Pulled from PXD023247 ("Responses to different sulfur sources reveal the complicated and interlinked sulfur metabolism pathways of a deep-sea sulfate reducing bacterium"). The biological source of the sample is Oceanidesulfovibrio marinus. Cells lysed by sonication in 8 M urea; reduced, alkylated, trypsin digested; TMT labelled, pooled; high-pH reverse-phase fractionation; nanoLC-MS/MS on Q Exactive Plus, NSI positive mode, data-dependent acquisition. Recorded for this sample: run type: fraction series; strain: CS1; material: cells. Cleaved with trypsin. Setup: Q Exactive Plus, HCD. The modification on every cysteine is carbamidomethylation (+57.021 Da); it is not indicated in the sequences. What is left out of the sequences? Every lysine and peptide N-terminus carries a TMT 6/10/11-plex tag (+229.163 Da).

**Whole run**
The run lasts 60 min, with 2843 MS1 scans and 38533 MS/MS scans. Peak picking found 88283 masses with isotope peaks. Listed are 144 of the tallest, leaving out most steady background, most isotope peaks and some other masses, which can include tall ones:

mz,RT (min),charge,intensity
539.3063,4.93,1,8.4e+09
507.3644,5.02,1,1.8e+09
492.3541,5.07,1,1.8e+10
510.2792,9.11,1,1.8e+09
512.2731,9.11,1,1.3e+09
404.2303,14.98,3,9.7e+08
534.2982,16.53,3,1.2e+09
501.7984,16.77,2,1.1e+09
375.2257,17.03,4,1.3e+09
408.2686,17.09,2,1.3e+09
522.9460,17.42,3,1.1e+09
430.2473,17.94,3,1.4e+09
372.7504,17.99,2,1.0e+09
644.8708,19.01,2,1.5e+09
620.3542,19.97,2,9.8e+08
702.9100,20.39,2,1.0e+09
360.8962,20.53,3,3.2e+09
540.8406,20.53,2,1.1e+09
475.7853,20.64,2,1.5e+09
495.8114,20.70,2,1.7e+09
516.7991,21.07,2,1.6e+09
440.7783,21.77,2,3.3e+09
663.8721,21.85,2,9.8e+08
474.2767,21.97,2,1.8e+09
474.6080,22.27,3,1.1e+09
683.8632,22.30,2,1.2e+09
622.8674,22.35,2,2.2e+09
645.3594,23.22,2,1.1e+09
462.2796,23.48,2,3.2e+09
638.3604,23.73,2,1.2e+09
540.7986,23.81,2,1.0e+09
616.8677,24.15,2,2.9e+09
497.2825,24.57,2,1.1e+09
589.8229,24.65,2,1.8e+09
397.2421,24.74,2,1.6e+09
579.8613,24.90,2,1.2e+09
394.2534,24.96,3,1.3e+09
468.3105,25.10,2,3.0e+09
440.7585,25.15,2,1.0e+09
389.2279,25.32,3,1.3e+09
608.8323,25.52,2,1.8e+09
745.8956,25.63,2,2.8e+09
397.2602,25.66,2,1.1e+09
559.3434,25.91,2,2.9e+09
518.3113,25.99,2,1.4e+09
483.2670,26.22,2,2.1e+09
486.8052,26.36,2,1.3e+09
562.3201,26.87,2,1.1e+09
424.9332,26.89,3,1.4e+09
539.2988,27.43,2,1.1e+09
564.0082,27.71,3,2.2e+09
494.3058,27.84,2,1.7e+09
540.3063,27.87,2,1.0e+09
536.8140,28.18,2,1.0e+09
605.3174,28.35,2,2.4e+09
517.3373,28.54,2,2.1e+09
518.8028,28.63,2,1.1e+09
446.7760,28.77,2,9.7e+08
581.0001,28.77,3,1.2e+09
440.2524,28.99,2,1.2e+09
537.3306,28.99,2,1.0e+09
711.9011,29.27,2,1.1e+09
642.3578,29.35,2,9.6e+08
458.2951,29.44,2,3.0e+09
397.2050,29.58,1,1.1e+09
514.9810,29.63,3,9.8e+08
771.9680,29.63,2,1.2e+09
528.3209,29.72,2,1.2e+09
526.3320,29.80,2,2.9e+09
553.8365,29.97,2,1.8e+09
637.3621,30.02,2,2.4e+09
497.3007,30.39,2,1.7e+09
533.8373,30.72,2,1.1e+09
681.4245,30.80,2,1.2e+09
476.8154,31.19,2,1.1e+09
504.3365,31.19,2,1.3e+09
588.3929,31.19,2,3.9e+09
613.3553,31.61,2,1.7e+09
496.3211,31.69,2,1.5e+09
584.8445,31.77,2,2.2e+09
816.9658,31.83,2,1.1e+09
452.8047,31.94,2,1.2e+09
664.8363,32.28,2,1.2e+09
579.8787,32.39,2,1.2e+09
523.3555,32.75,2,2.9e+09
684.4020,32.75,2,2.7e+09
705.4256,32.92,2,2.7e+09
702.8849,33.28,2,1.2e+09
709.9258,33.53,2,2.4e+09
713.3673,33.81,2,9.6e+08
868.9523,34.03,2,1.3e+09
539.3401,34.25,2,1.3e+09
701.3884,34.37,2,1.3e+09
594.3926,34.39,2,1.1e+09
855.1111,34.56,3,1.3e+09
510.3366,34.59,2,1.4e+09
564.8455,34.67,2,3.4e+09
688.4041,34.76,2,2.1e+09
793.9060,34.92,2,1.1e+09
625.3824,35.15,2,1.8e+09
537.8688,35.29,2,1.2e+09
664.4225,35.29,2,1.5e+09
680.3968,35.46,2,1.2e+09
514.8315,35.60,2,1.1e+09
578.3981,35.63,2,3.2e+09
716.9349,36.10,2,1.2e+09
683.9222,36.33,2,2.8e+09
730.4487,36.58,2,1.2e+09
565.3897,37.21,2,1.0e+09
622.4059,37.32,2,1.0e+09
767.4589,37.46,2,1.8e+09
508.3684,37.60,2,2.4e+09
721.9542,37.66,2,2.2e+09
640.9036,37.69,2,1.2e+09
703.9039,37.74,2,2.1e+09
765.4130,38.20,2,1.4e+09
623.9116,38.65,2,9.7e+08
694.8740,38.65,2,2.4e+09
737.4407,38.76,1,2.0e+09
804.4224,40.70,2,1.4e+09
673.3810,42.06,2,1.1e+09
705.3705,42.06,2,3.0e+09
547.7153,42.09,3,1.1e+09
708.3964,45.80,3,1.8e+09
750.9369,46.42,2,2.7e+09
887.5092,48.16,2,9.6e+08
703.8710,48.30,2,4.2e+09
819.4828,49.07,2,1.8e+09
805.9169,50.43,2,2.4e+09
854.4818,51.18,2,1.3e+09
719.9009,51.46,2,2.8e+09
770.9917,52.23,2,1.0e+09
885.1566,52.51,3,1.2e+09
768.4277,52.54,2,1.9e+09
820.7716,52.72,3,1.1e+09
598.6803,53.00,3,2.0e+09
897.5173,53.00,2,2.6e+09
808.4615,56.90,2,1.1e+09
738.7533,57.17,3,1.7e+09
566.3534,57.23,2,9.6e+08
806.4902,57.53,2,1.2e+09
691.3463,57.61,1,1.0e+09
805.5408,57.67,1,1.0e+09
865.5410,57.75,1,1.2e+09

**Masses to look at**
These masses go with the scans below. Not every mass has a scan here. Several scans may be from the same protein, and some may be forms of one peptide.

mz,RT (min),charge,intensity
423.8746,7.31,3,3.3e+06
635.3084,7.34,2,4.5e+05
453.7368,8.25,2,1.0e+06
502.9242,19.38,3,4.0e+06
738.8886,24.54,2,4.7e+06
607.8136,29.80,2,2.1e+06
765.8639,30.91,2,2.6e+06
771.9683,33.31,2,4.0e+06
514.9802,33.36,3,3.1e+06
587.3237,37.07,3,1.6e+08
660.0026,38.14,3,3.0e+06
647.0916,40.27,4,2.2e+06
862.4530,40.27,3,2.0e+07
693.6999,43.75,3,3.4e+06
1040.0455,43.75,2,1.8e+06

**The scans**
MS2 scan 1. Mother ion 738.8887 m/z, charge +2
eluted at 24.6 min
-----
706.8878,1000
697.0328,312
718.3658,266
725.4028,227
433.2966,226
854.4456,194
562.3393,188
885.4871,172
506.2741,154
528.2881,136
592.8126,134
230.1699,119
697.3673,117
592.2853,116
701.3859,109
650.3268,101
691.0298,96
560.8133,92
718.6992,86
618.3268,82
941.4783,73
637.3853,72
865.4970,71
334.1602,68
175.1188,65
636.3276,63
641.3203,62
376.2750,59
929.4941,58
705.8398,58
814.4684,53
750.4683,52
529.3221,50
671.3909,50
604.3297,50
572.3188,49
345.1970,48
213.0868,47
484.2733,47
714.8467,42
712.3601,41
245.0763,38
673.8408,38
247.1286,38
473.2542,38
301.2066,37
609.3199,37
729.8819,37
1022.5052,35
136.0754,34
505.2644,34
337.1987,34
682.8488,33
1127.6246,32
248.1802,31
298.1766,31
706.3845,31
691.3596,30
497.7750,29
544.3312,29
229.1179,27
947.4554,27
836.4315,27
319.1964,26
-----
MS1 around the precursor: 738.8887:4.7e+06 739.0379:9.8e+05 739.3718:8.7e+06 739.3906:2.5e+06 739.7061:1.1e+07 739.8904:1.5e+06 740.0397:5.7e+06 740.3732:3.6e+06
Likeliest peptide: DGAVVVDVGM[Oxidation]NR
Confidence in the match: highly likely, 90%
Source protein: Bifunctional protein FolD (folD, A0ABX6NIS6)
Marked peaks: 175.1188 (y1), 230.1699 (cleaved tag), 345.1970 (b1), 473.2542 (b3), 528.2881 (y5-CH4SO), 544.3312 (a4), 572.3188 (b4), 592.2853 (y5), 671.3909 (b5), 706.8878 (precursor-CH4SO++), 729.8819 (precursor-H2O++), 885.4871 (b7)

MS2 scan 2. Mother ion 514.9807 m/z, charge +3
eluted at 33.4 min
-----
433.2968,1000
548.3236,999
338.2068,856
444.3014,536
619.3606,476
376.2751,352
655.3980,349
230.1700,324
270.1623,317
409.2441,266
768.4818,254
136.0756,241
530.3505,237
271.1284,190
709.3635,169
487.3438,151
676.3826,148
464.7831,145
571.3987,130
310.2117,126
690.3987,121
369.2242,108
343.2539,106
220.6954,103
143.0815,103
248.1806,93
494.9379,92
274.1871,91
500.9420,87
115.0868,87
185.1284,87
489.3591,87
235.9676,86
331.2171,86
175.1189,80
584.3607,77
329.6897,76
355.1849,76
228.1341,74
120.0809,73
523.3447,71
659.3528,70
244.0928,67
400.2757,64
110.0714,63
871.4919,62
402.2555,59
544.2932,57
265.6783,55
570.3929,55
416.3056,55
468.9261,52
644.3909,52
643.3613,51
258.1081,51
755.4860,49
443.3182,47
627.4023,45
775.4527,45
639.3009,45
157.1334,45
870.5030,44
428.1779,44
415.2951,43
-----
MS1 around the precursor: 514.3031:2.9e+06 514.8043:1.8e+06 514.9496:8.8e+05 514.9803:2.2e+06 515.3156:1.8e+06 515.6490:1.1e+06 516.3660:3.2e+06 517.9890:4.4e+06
Likeliest peptide: LPSGAIVQDGK
Confidence in the match: almost certain, 99%
Source protein: AsmA-like C-terminal domain-containing protein (E8L03_19735, A0ABX6NLC6)
Marked peaks: 230.1700 (cleaved tag), 329.6897 (y4-H2O++), 343.2539 (b1), 376.2751 (y1), 433.2968 (y2), 548.3236 (y3), 584.3607 (b4), 627.4023 (a5), 655.3980 (b5), 659.3528 (y4-NH3), 676.3826 (y4), 768.4818 (b6), 775.4527 (y5)

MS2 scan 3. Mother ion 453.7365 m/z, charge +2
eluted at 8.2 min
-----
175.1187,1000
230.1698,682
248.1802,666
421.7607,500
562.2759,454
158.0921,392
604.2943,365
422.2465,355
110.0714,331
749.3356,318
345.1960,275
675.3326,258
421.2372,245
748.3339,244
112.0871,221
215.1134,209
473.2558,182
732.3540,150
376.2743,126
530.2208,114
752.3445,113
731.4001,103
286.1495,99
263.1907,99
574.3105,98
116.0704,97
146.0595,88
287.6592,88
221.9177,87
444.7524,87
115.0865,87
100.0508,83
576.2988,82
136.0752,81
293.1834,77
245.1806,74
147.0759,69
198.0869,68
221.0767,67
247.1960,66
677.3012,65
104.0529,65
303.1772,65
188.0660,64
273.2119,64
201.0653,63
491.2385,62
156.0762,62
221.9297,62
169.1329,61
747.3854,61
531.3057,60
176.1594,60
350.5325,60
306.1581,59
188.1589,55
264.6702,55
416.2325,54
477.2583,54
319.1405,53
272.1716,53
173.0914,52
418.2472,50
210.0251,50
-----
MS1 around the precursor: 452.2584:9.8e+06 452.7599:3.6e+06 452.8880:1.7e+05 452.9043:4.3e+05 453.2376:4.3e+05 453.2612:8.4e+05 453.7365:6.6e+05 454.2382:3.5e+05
Likeliest peptide: DAGMAGR
Confidence in the match: almost certain, 99%
Source protein: FAD-binding FR-type domain-containing protein (E8L03_00745, A0ABX6NAA9)
Marked peaks: 104.0529 (imm. M), 112.0871 (imm. R-NH3), 158.0921 (y1-NH3), 175.1187 (y1), 215.1134 (y2-NH3), 230.1698 (cleaved tag), 286.1495 (y3-NH3), 303.1772 (y3), 345.1960 (b1), 416.2325 (b2), 473.2558 (b3), 491.2385 (y5), 562.2759 (y6), 576.2988 (a4), 604.2943 (b4), 675.3326 (b5), 732.3540 (b6)

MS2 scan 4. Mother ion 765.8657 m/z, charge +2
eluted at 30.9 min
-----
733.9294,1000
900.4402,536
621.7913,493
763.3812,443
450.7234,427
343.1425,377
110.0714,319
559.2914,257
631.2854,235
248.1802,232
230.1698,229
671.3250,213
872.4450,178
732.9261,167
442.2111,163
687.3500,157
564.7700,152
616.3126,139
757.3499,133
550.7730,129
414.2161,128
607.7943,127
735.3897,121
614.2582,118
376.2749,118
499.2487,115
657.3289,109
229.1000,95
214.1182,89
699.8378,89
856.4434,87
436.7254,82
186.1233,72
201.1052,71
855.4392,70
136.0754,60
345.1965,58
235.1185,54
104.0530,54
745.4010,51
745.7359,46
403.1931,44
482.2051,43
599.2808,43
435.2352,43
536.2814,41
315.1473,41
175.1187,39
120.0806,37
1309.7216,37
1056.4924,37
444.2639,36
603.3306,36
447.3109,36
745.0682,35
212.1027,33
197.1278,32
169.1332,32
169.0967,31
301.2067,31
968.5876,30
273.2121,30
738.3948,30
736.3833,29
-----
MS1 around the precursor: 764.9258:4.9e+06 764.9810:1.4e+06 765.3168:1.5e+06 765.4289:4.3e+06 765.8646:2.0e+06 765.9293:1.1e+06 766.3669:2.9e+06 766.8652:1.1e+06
Likeliest peptide: DVDGFHPMNVGN
Confidence in the match: almost certain, 99%
Source protein: Bifunctional protein FolD (folD, A0ABX6NIS6)
Marked peaks: 104.0530 (imm. M), 110.0714 (imm. H), 120.0806 (imm. F), 186.1233 (internal NV-CO), 201.1052 (internal PM-CO), 214.1182 (internal NV), 229.1000 (internal PM), 230.1698 (cleaved tag), 235.1185 (internal HP), 343.1425 (internal PMN), 345.1965 (b1), 403.1931 (y4), 442.2111 (internal PMNV), 444.2639 (b2), 450.7234 (b6++), 499.2487 (b7++), 559.2914 (b3), 564.7700 (b8++), 614.2582 (y6-NH3), 616.3126 (b4), 621.7913 (b9++), 631.2854 (y6), 671.3250 (b10++), 699.8378 (b11++), 735.3897 (a5), 757.3499 (precursor-NH3++), 763.3812 (b5), 872.4450 (a6), 900.4402 (b6)

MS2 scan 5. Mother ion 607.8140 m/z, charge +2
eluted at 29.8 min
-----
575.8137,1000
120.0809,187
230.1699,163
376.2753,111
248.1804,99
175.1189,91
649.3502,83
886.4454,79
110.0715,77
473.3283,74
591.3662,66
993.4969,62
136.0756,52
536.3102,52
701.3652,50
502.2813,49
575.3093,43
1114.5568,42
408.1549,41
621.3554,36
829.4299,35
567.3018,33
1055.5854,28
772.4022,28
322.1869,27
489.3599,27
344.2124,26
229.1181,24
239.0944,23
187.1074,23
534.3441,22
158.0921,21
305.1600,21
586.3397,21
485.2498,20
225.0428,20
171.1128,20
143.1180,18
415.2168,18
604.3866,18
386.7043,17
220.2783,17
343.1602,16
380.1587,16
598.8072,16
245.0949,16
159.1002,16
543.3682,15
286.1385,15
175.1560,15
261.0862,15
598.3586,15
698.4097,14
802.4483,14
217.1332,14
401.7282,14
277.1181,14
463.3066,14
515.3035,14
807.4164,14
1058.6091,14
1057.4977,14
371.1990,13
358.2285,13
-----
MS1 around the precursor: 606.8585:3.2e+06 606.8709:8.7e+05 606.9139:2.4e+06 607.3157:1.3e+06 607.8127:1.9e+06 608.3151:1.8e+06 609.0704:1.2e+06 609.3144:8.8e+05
Likeliest peptide: NSAFPM[Oxidation]FR
Confidence in the match: almost certain, 99%
Source protein: Phage portal protein (E8L03_00360, A0ABX6NCI9)
Marked peaks: 120.0809 (imm. F), 158.0921 (y1-NH3), 175.1189 (y1), 230.1699 (cleaved tag), 305.1600 (y2-NH3), 322.1869 (y2), 344.2124 (b1), 485.2498 (b3-NH3), 502.2813 (b3), 575.8137 (precursor-CH4SO++), 598.8072 (precursor-H2O++), 621.3554 (a4), 649.3502 (b4), 807.4164 (y7-CH4SO)

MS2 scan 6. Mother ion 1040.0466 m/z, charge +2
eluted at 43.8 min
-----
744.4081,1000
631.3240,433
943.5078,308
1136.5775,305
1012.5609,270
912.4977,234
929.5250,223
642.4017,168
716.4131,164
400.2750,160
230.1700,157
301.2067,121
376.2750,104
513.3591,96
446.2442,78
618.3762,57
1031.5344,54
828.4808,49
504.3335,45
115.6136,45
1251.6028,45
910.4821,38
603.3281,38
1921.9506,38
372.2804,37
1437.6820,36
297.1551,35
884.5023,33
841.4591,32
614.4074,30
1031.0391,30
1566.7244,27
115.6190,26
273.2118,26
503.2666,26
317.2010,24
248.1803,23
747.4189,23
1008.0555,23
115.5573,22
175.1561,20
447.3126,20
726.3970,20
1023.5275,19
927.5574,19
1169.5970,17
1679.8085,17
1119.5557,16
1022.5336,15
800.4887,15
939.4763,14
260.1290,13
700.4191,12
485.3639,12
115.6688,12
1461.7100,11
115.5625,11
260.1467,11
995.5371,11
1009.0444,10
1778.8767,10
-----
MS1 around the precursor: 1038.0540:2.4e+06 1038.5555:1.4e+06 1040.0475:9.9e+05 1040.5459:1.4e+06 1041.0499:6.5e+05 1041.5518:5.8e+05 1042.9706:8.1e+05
Likeliest peptide: AVLEWDPEYENGAK
Confidence in the match: almost certain, 99%
Source protein: Phage portal protein (E8L03_00360, A0ABX6NCI9)
Marked peaks: 230.1700 (cleaved tag), 273.2118 (a1), 301.2067 (b1), 372.2804 (a2), 376.2750 (y1), 400.2750 (b2), 447.3126 (y2), 485.3639 (a3), 504.3335 (y3), 513.3591 (b3), 614.4074 (a4), 618.3762 (y4), 642.4017 (b4), 747.4189 (y5), 800.4887 (a5), 828.4808 (b5), 910.4821 (y6), 943.5078 (b6), 1031.0391 (precursor-H2O++), 1031.5344 (precursor-NH3++), 1119.5557 (y8-NH3), 1136.5775 (y8), 1169.5970 (b8), 1251.6028 (y9), 1437.6820 (y10), 1461.7100 (b10), 1566.7244 (y11), 1679.8085 (y12), 1778.8767 (y13)

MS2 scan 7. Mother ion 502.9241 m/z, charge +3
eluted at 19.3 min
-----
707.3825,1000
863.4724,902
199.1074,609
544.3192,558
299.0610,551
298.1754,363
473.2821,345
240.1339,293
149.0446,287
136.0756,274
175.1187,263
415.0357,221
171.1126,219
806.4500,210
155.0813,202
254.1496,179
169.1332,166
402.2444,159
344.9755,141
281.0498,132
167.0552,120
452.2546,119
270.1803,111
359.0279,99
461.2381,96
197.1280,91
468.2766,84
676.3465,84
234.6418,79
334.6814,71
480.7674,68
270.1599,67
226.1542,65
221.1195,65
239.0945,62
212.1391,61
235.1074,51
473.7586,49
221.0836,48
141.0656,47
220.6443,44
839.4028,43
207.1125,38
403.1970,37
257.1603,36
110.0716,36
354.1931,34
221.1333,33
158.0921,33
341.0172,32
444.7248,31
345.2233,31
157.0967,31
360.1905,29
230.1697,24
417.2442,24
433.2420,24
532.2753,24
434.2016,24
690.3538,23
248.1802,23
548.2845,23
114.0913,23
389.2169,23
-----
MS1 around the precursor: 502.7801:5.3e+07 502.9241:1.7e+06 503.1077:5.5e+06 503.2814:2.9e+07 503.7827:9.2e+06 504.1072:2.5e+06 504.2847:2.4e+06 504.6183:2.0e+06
Likeliest peptide: THAEYGAMLER
Confidence in the match: highly likely, 90%
Source protein: Phage portal protein (E8L03_00360, A0ABX6NCI9)
Marked peaks: 110.0716 (imm. H), 136.0756 (imm. Y), 158.0921 (y1-NH3), 175.1187 (y1), 230.1697 (cleaved tag), 234.6418 (b2++), 270.1599 (b3++), 334.6814 (b4++), 417.2442 (y3), 444.7248 (b6++), 468.2766 (b2), 548.2845 (y4), 676.3465 (y6), 839.4028 (y7)

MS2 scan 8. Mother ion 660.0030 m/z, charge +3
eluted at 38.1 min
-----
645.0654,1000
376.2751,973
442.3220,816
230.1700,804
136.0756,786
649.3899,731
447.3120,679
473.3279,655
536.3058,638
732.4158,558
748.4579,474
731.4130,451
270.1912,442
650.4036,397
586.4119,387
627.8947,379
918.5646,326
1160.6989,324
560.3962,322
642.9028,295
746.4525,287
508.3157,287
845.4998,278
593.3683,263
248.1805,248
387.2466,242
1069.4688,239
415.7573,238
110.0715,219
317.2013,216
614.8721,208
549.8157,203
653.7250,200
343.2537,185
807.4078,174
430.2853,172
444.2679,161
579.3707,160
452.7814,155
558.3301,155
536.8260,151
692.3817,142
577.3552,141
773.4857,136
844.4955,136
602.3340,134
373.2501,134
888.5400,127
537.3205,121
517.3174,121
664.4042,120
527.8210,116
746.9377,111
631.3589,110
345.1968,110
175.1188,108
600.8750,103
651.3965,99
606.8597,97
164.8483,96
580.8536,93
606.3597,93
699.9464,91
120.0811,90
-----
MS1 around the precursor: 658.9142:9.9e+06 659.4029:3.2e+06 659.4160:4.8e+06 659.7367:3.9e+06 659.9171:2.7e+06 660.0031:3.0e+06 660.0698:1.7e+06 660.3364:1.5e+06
Likeliest peptide: no confident match

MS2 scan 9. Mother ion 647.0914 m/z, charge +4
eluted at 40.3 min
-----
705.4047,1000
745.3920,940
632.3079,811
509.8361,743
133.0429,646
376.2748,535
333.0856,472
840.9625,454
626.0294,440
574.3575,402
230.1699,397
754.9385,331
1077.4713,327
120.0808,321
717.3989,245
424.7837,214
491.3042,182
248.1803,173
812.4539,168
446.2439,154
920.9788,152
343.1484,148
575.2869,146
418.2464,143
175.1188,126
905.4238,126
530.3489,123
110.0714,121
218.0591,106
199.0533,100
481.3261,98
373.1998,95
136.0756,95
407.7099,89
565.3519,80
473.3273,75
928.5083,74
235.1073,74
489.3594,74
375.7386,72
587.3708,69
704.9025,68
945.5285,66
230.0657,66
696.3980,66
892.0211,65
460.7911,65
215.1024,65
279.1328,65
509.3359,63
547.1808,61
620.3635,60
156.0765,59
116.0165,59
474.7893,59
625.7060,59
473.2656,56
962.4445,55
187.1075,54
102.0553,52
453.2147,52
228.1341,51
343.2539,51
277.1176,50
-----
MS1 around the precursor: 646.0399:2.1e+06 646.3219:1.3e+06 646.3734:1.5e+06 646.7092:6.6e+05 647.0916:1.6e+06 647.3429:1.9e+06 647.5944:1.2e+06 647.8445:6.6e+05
Likeliest peptide: TDEGLCGDVDFEGLKDK
Confidence in the match: almost certain, 99%
Source protein: Bifunctional protein FolD (folD, A0ABX6NIS6)
Marked peaks: 102.0553 (imm. E), 120.0808 (imm. F), 133.0429 (imm. C(cam)), 187.1075 (internal DV-CO), 215.1024 (internal DV), 218.0591 (internal CG), 230.1699 (cleaved tag), 277.1176 (internal FE), 333.0856 (internal CGD), 376.2748 (y1), 418.2464 (a2), 424.7837 (y3++), 446.2439 (b2), 481.3261 (y4++), 491.3042 (y2), 509.8361 (y5++), 565.3519 (y6-H2O++), 574.3575 (y6++), 575.2869 (b3), 632.3079 (b4), 696.3980 (y8-H2O++), 705.4047 (y8++), 717.3989 (a5), 745.3920 (b5), 754.9385 (y9++), 812.4539 (y10++), 840.9625 (y11++), 905.4238 (b6), 920.9788 (y12++), 962.4445 (b7), 1077.4713 (b8)

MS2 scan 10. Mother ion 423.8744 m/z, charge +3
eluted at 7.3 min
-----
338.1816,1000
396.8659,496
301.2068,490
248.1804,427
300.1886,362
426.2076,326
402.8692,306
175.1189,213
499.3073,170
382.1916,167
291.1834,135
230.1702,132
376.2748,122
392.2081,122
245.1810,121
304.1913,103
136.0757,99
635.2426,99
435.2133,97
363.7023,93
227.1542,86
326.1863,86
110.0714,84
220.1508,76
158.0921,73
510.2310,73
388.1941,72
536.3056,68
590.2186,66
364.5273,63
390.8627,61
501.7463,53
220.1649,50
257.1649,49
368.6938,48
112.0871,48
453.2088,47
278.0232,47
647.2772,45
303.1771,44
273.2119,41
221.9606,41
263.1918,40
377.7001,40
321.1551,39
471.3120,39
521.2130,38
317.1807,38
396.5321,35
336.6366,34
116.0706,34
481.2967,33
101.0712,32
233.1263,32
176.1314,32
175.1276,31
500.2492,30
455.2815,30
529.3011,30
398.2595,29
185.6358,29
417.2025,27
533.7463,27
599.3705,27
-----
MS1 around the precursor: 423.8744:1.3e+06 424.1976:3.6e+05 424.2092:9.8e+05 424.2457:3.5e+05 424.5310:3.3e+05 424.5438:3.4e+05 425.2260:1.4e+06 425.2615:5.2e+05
Likeliest peptide: APTM[Oxidation]NGDYR
Confidence in the match: almost certain, 99%
Source protein: NAD(P)/FAD-dependent oxidoreductase (DQK91_07095, A0A6P1ZLX6)
Marked peaks: 112.0871 (imm. R-NH3), 136.0757 (imm. Y), 158.0921 (y1-NH3), 175.1189 (y1), 230.1702 (cleaved tag), 273.2119 (a1), 301.2068 (b1), 321.1551 (y2-NH3), 338.1816 (y2), 398.2595 (b2), 453.2088 (y3), 471.3120 (a3), 481.2967 (b3-H2O), 499.3073 (b3), 510.2310 (y4)

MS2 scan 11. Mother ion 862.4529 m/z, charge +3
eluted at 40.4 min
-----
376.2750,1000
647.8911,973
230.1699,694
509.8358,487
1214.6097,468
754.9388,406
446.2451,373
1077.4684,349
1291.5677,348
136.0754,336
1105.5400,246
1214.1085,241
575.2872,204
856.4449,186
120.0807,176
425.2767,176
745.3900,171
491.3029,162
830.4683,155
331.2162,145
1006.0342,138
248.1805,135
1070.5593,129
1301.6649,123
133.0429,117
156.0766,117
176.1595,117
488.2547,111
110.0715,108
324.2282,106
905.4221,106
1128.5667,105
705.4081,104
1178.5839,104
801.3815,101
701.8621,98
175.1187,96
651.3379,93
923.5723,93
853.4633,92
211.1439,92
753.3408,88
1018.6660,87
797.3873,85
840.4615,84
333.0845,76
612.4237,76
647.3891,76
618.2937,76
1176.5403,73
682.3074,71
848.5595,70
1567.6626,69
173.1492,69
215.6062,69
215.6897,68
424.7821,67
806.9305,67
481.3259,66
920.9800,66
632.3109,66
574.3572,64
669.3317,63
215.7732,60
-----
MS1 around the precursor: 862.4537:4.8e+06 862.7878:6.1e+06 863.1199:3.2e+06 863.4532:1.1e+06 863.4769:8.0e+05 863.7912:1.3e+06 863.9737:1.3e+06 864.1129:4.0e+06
The same neutral mass as scan 9, at another charge and at about the same time. Recurring here: that scan's y2, y3++, y4++, y5++, y6++, y8++, y9++ and y12++.
Likeliest peptide: TDEGLCGDVDFEGLKDK
Confidence in the match: almost certain, 99%
Source protein: Bifunctional protein FolD (folD, A0ABX6NIS6)
Marked peaks: 120.0807 (imm. F), 133.0429 (imm. C(cam)), 230.1699 (cleaved tag), 331.2162 (b1), 333.0845 (internal CGD), 376.2750 (y1), 424.7821 (y3++), 446.2451 (b2), 481.3259 (y4++), 491.3029 (y2), 509.8358 (y5++), 574.3572 (y6++), 575.2872 (b3), 632.3109 (b4), 647.8911 (y7++), 705.4081 (y8++), 745.3900 (b5), 754.9388 (y9++), 848.5595 (y3), 856.4449 (precursor-H2O+++), 905.4221 (b6), 920.9800 (y12++), 1006.0342 (y14++), 1018.6660 (y5), 1070.5593 (y15++), 1077.4684 (b8), 1105.5400 (b16++), 1176.5403 (b9), 1291.5677 (b10)

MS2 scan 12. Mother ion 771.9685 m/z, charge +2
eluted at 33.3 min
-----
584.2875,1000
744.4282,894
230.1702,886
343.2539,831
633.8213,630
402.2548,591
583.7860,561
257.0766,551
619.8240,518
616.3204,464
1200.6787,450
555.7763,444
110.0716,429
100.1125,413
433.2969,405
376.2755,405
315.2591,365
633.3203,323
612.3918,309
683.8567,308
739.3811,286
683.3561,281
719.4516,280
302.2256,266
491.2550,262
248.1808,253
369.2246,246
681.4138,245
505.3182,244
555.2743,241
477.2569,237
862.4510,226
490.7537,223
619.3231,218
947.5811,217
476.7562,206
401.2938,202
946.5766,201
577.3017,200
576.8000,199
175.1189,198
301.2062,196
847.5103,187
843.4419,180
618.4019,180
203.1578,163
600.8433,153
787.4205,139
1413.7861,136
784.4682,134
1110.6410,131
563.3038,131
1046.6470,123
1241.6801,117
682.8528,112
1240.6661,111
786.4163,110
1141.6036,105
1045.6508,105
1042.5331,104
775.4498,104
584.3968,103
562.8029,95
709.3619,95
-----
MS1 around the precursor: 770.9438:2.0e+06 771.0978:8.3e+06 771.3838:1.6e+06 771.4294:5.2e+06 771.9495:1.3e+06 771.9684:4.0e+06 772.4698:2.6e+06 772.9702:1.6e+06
Same neutral mass as scan 2, at another charge and at about the same time. Shared peaks include scan 2's b1, y1, y2 and y5.
Likeliest peptide: LPSGAIVQDGK
Confidence in the match: highly likely, 90%
Source protein: AsmA-like C-terminal domain-containing protein (E8L03_19735, A0ABX6NLC6)
Marked peaks: 230.1702 (cleaved tag), 315.2591 (a1), 343.2539 (b1), 376.2755 (y1), 433.2969 (y2), 600.8433 (y10++), 775.4498 (y5), 1110.6410 (b9), 1200.6787 (y10)
Looks chimeric with: IAEQDGHEGVVVQTLEK (3+, m/z 770.76): 505.3182 (y2), 618.4019 (y3), 719.4516 (y4), 786.4163 (b5), 843.4419 (b6), 847.5103 (y5), 946.5766 (y6), 1045.6508 (y7)

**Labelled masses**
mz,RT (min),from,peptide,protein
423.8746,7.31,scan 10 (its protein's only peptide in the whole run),APTM[Oxidation]NGDYR,NAD(P)/FAD-dependent oxidoreductase (A0A6P1ZLX6) (rests on one peptide)
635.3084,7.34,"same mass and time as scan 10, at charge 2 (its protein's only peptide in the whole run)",APTM[Oxidation]NGDYR,NAD(P)/FAD-dependent oxidoreductase (A0A6P1ZLX6) (rests on one peptide)
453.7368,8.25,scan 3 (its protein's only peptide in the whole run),DAGMAGR,FAD-binding FR-type domain-containing protein (A0ABX6NAA9) (rests on one peptide)
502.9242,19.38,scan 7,THAEYGAMLER,Phage portal protein (A0ABX6NCI9)
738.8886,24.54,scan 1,DGAVVVDVGM[Oxidation]NR,folD
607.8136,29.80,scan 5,NSAFPM[Oxidation]FR,Phage portal protein (A0ABX6NCI9)
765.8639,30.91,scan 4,DVDGFHPMNVGN,folD
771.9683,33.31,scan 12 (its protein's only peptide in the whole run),LPSGAIVQDGK,AsmA-like C-terminal domain-containing protein (A0ABX6NLC6) (rests on one peptide)
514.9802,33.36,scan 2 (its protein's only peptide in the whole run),LPSGAIVQDGK,AsmA-like C-terminal domain-containing protein (A0ABX6NLC6) (rests on one peptide)
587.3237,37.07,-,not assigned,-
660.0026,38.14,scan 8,not assigned,-
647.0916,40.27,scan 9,TDEGLCGDVDFEGLKDK,folD
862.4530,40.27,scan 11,TDEGLCGDVDFEGLKDK,folD
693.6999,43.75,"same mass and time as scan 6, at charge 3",AVLEWDPEYENGAK,Phage portal protein (A0ABX6NCI9)
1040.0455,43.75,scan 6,AVLEWDPEYENGAK,Phage portal protein (A0ABX6NCI9)

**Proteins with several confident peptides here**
- Scans 1, 4, 9 and 11: 3 peptides of Bifunctional protein FolD (folD, A0ABX6NIS6). These scans cover residues 117-128 and 225-253 of its 287 residues.
- Scans 5, 6 and 7: 3 peptides of Phage portal protein (E8L03_00360, A0ABX6NCI9). These scans cover residues 9-19, 265-272 and 292-305 of its 462 residues.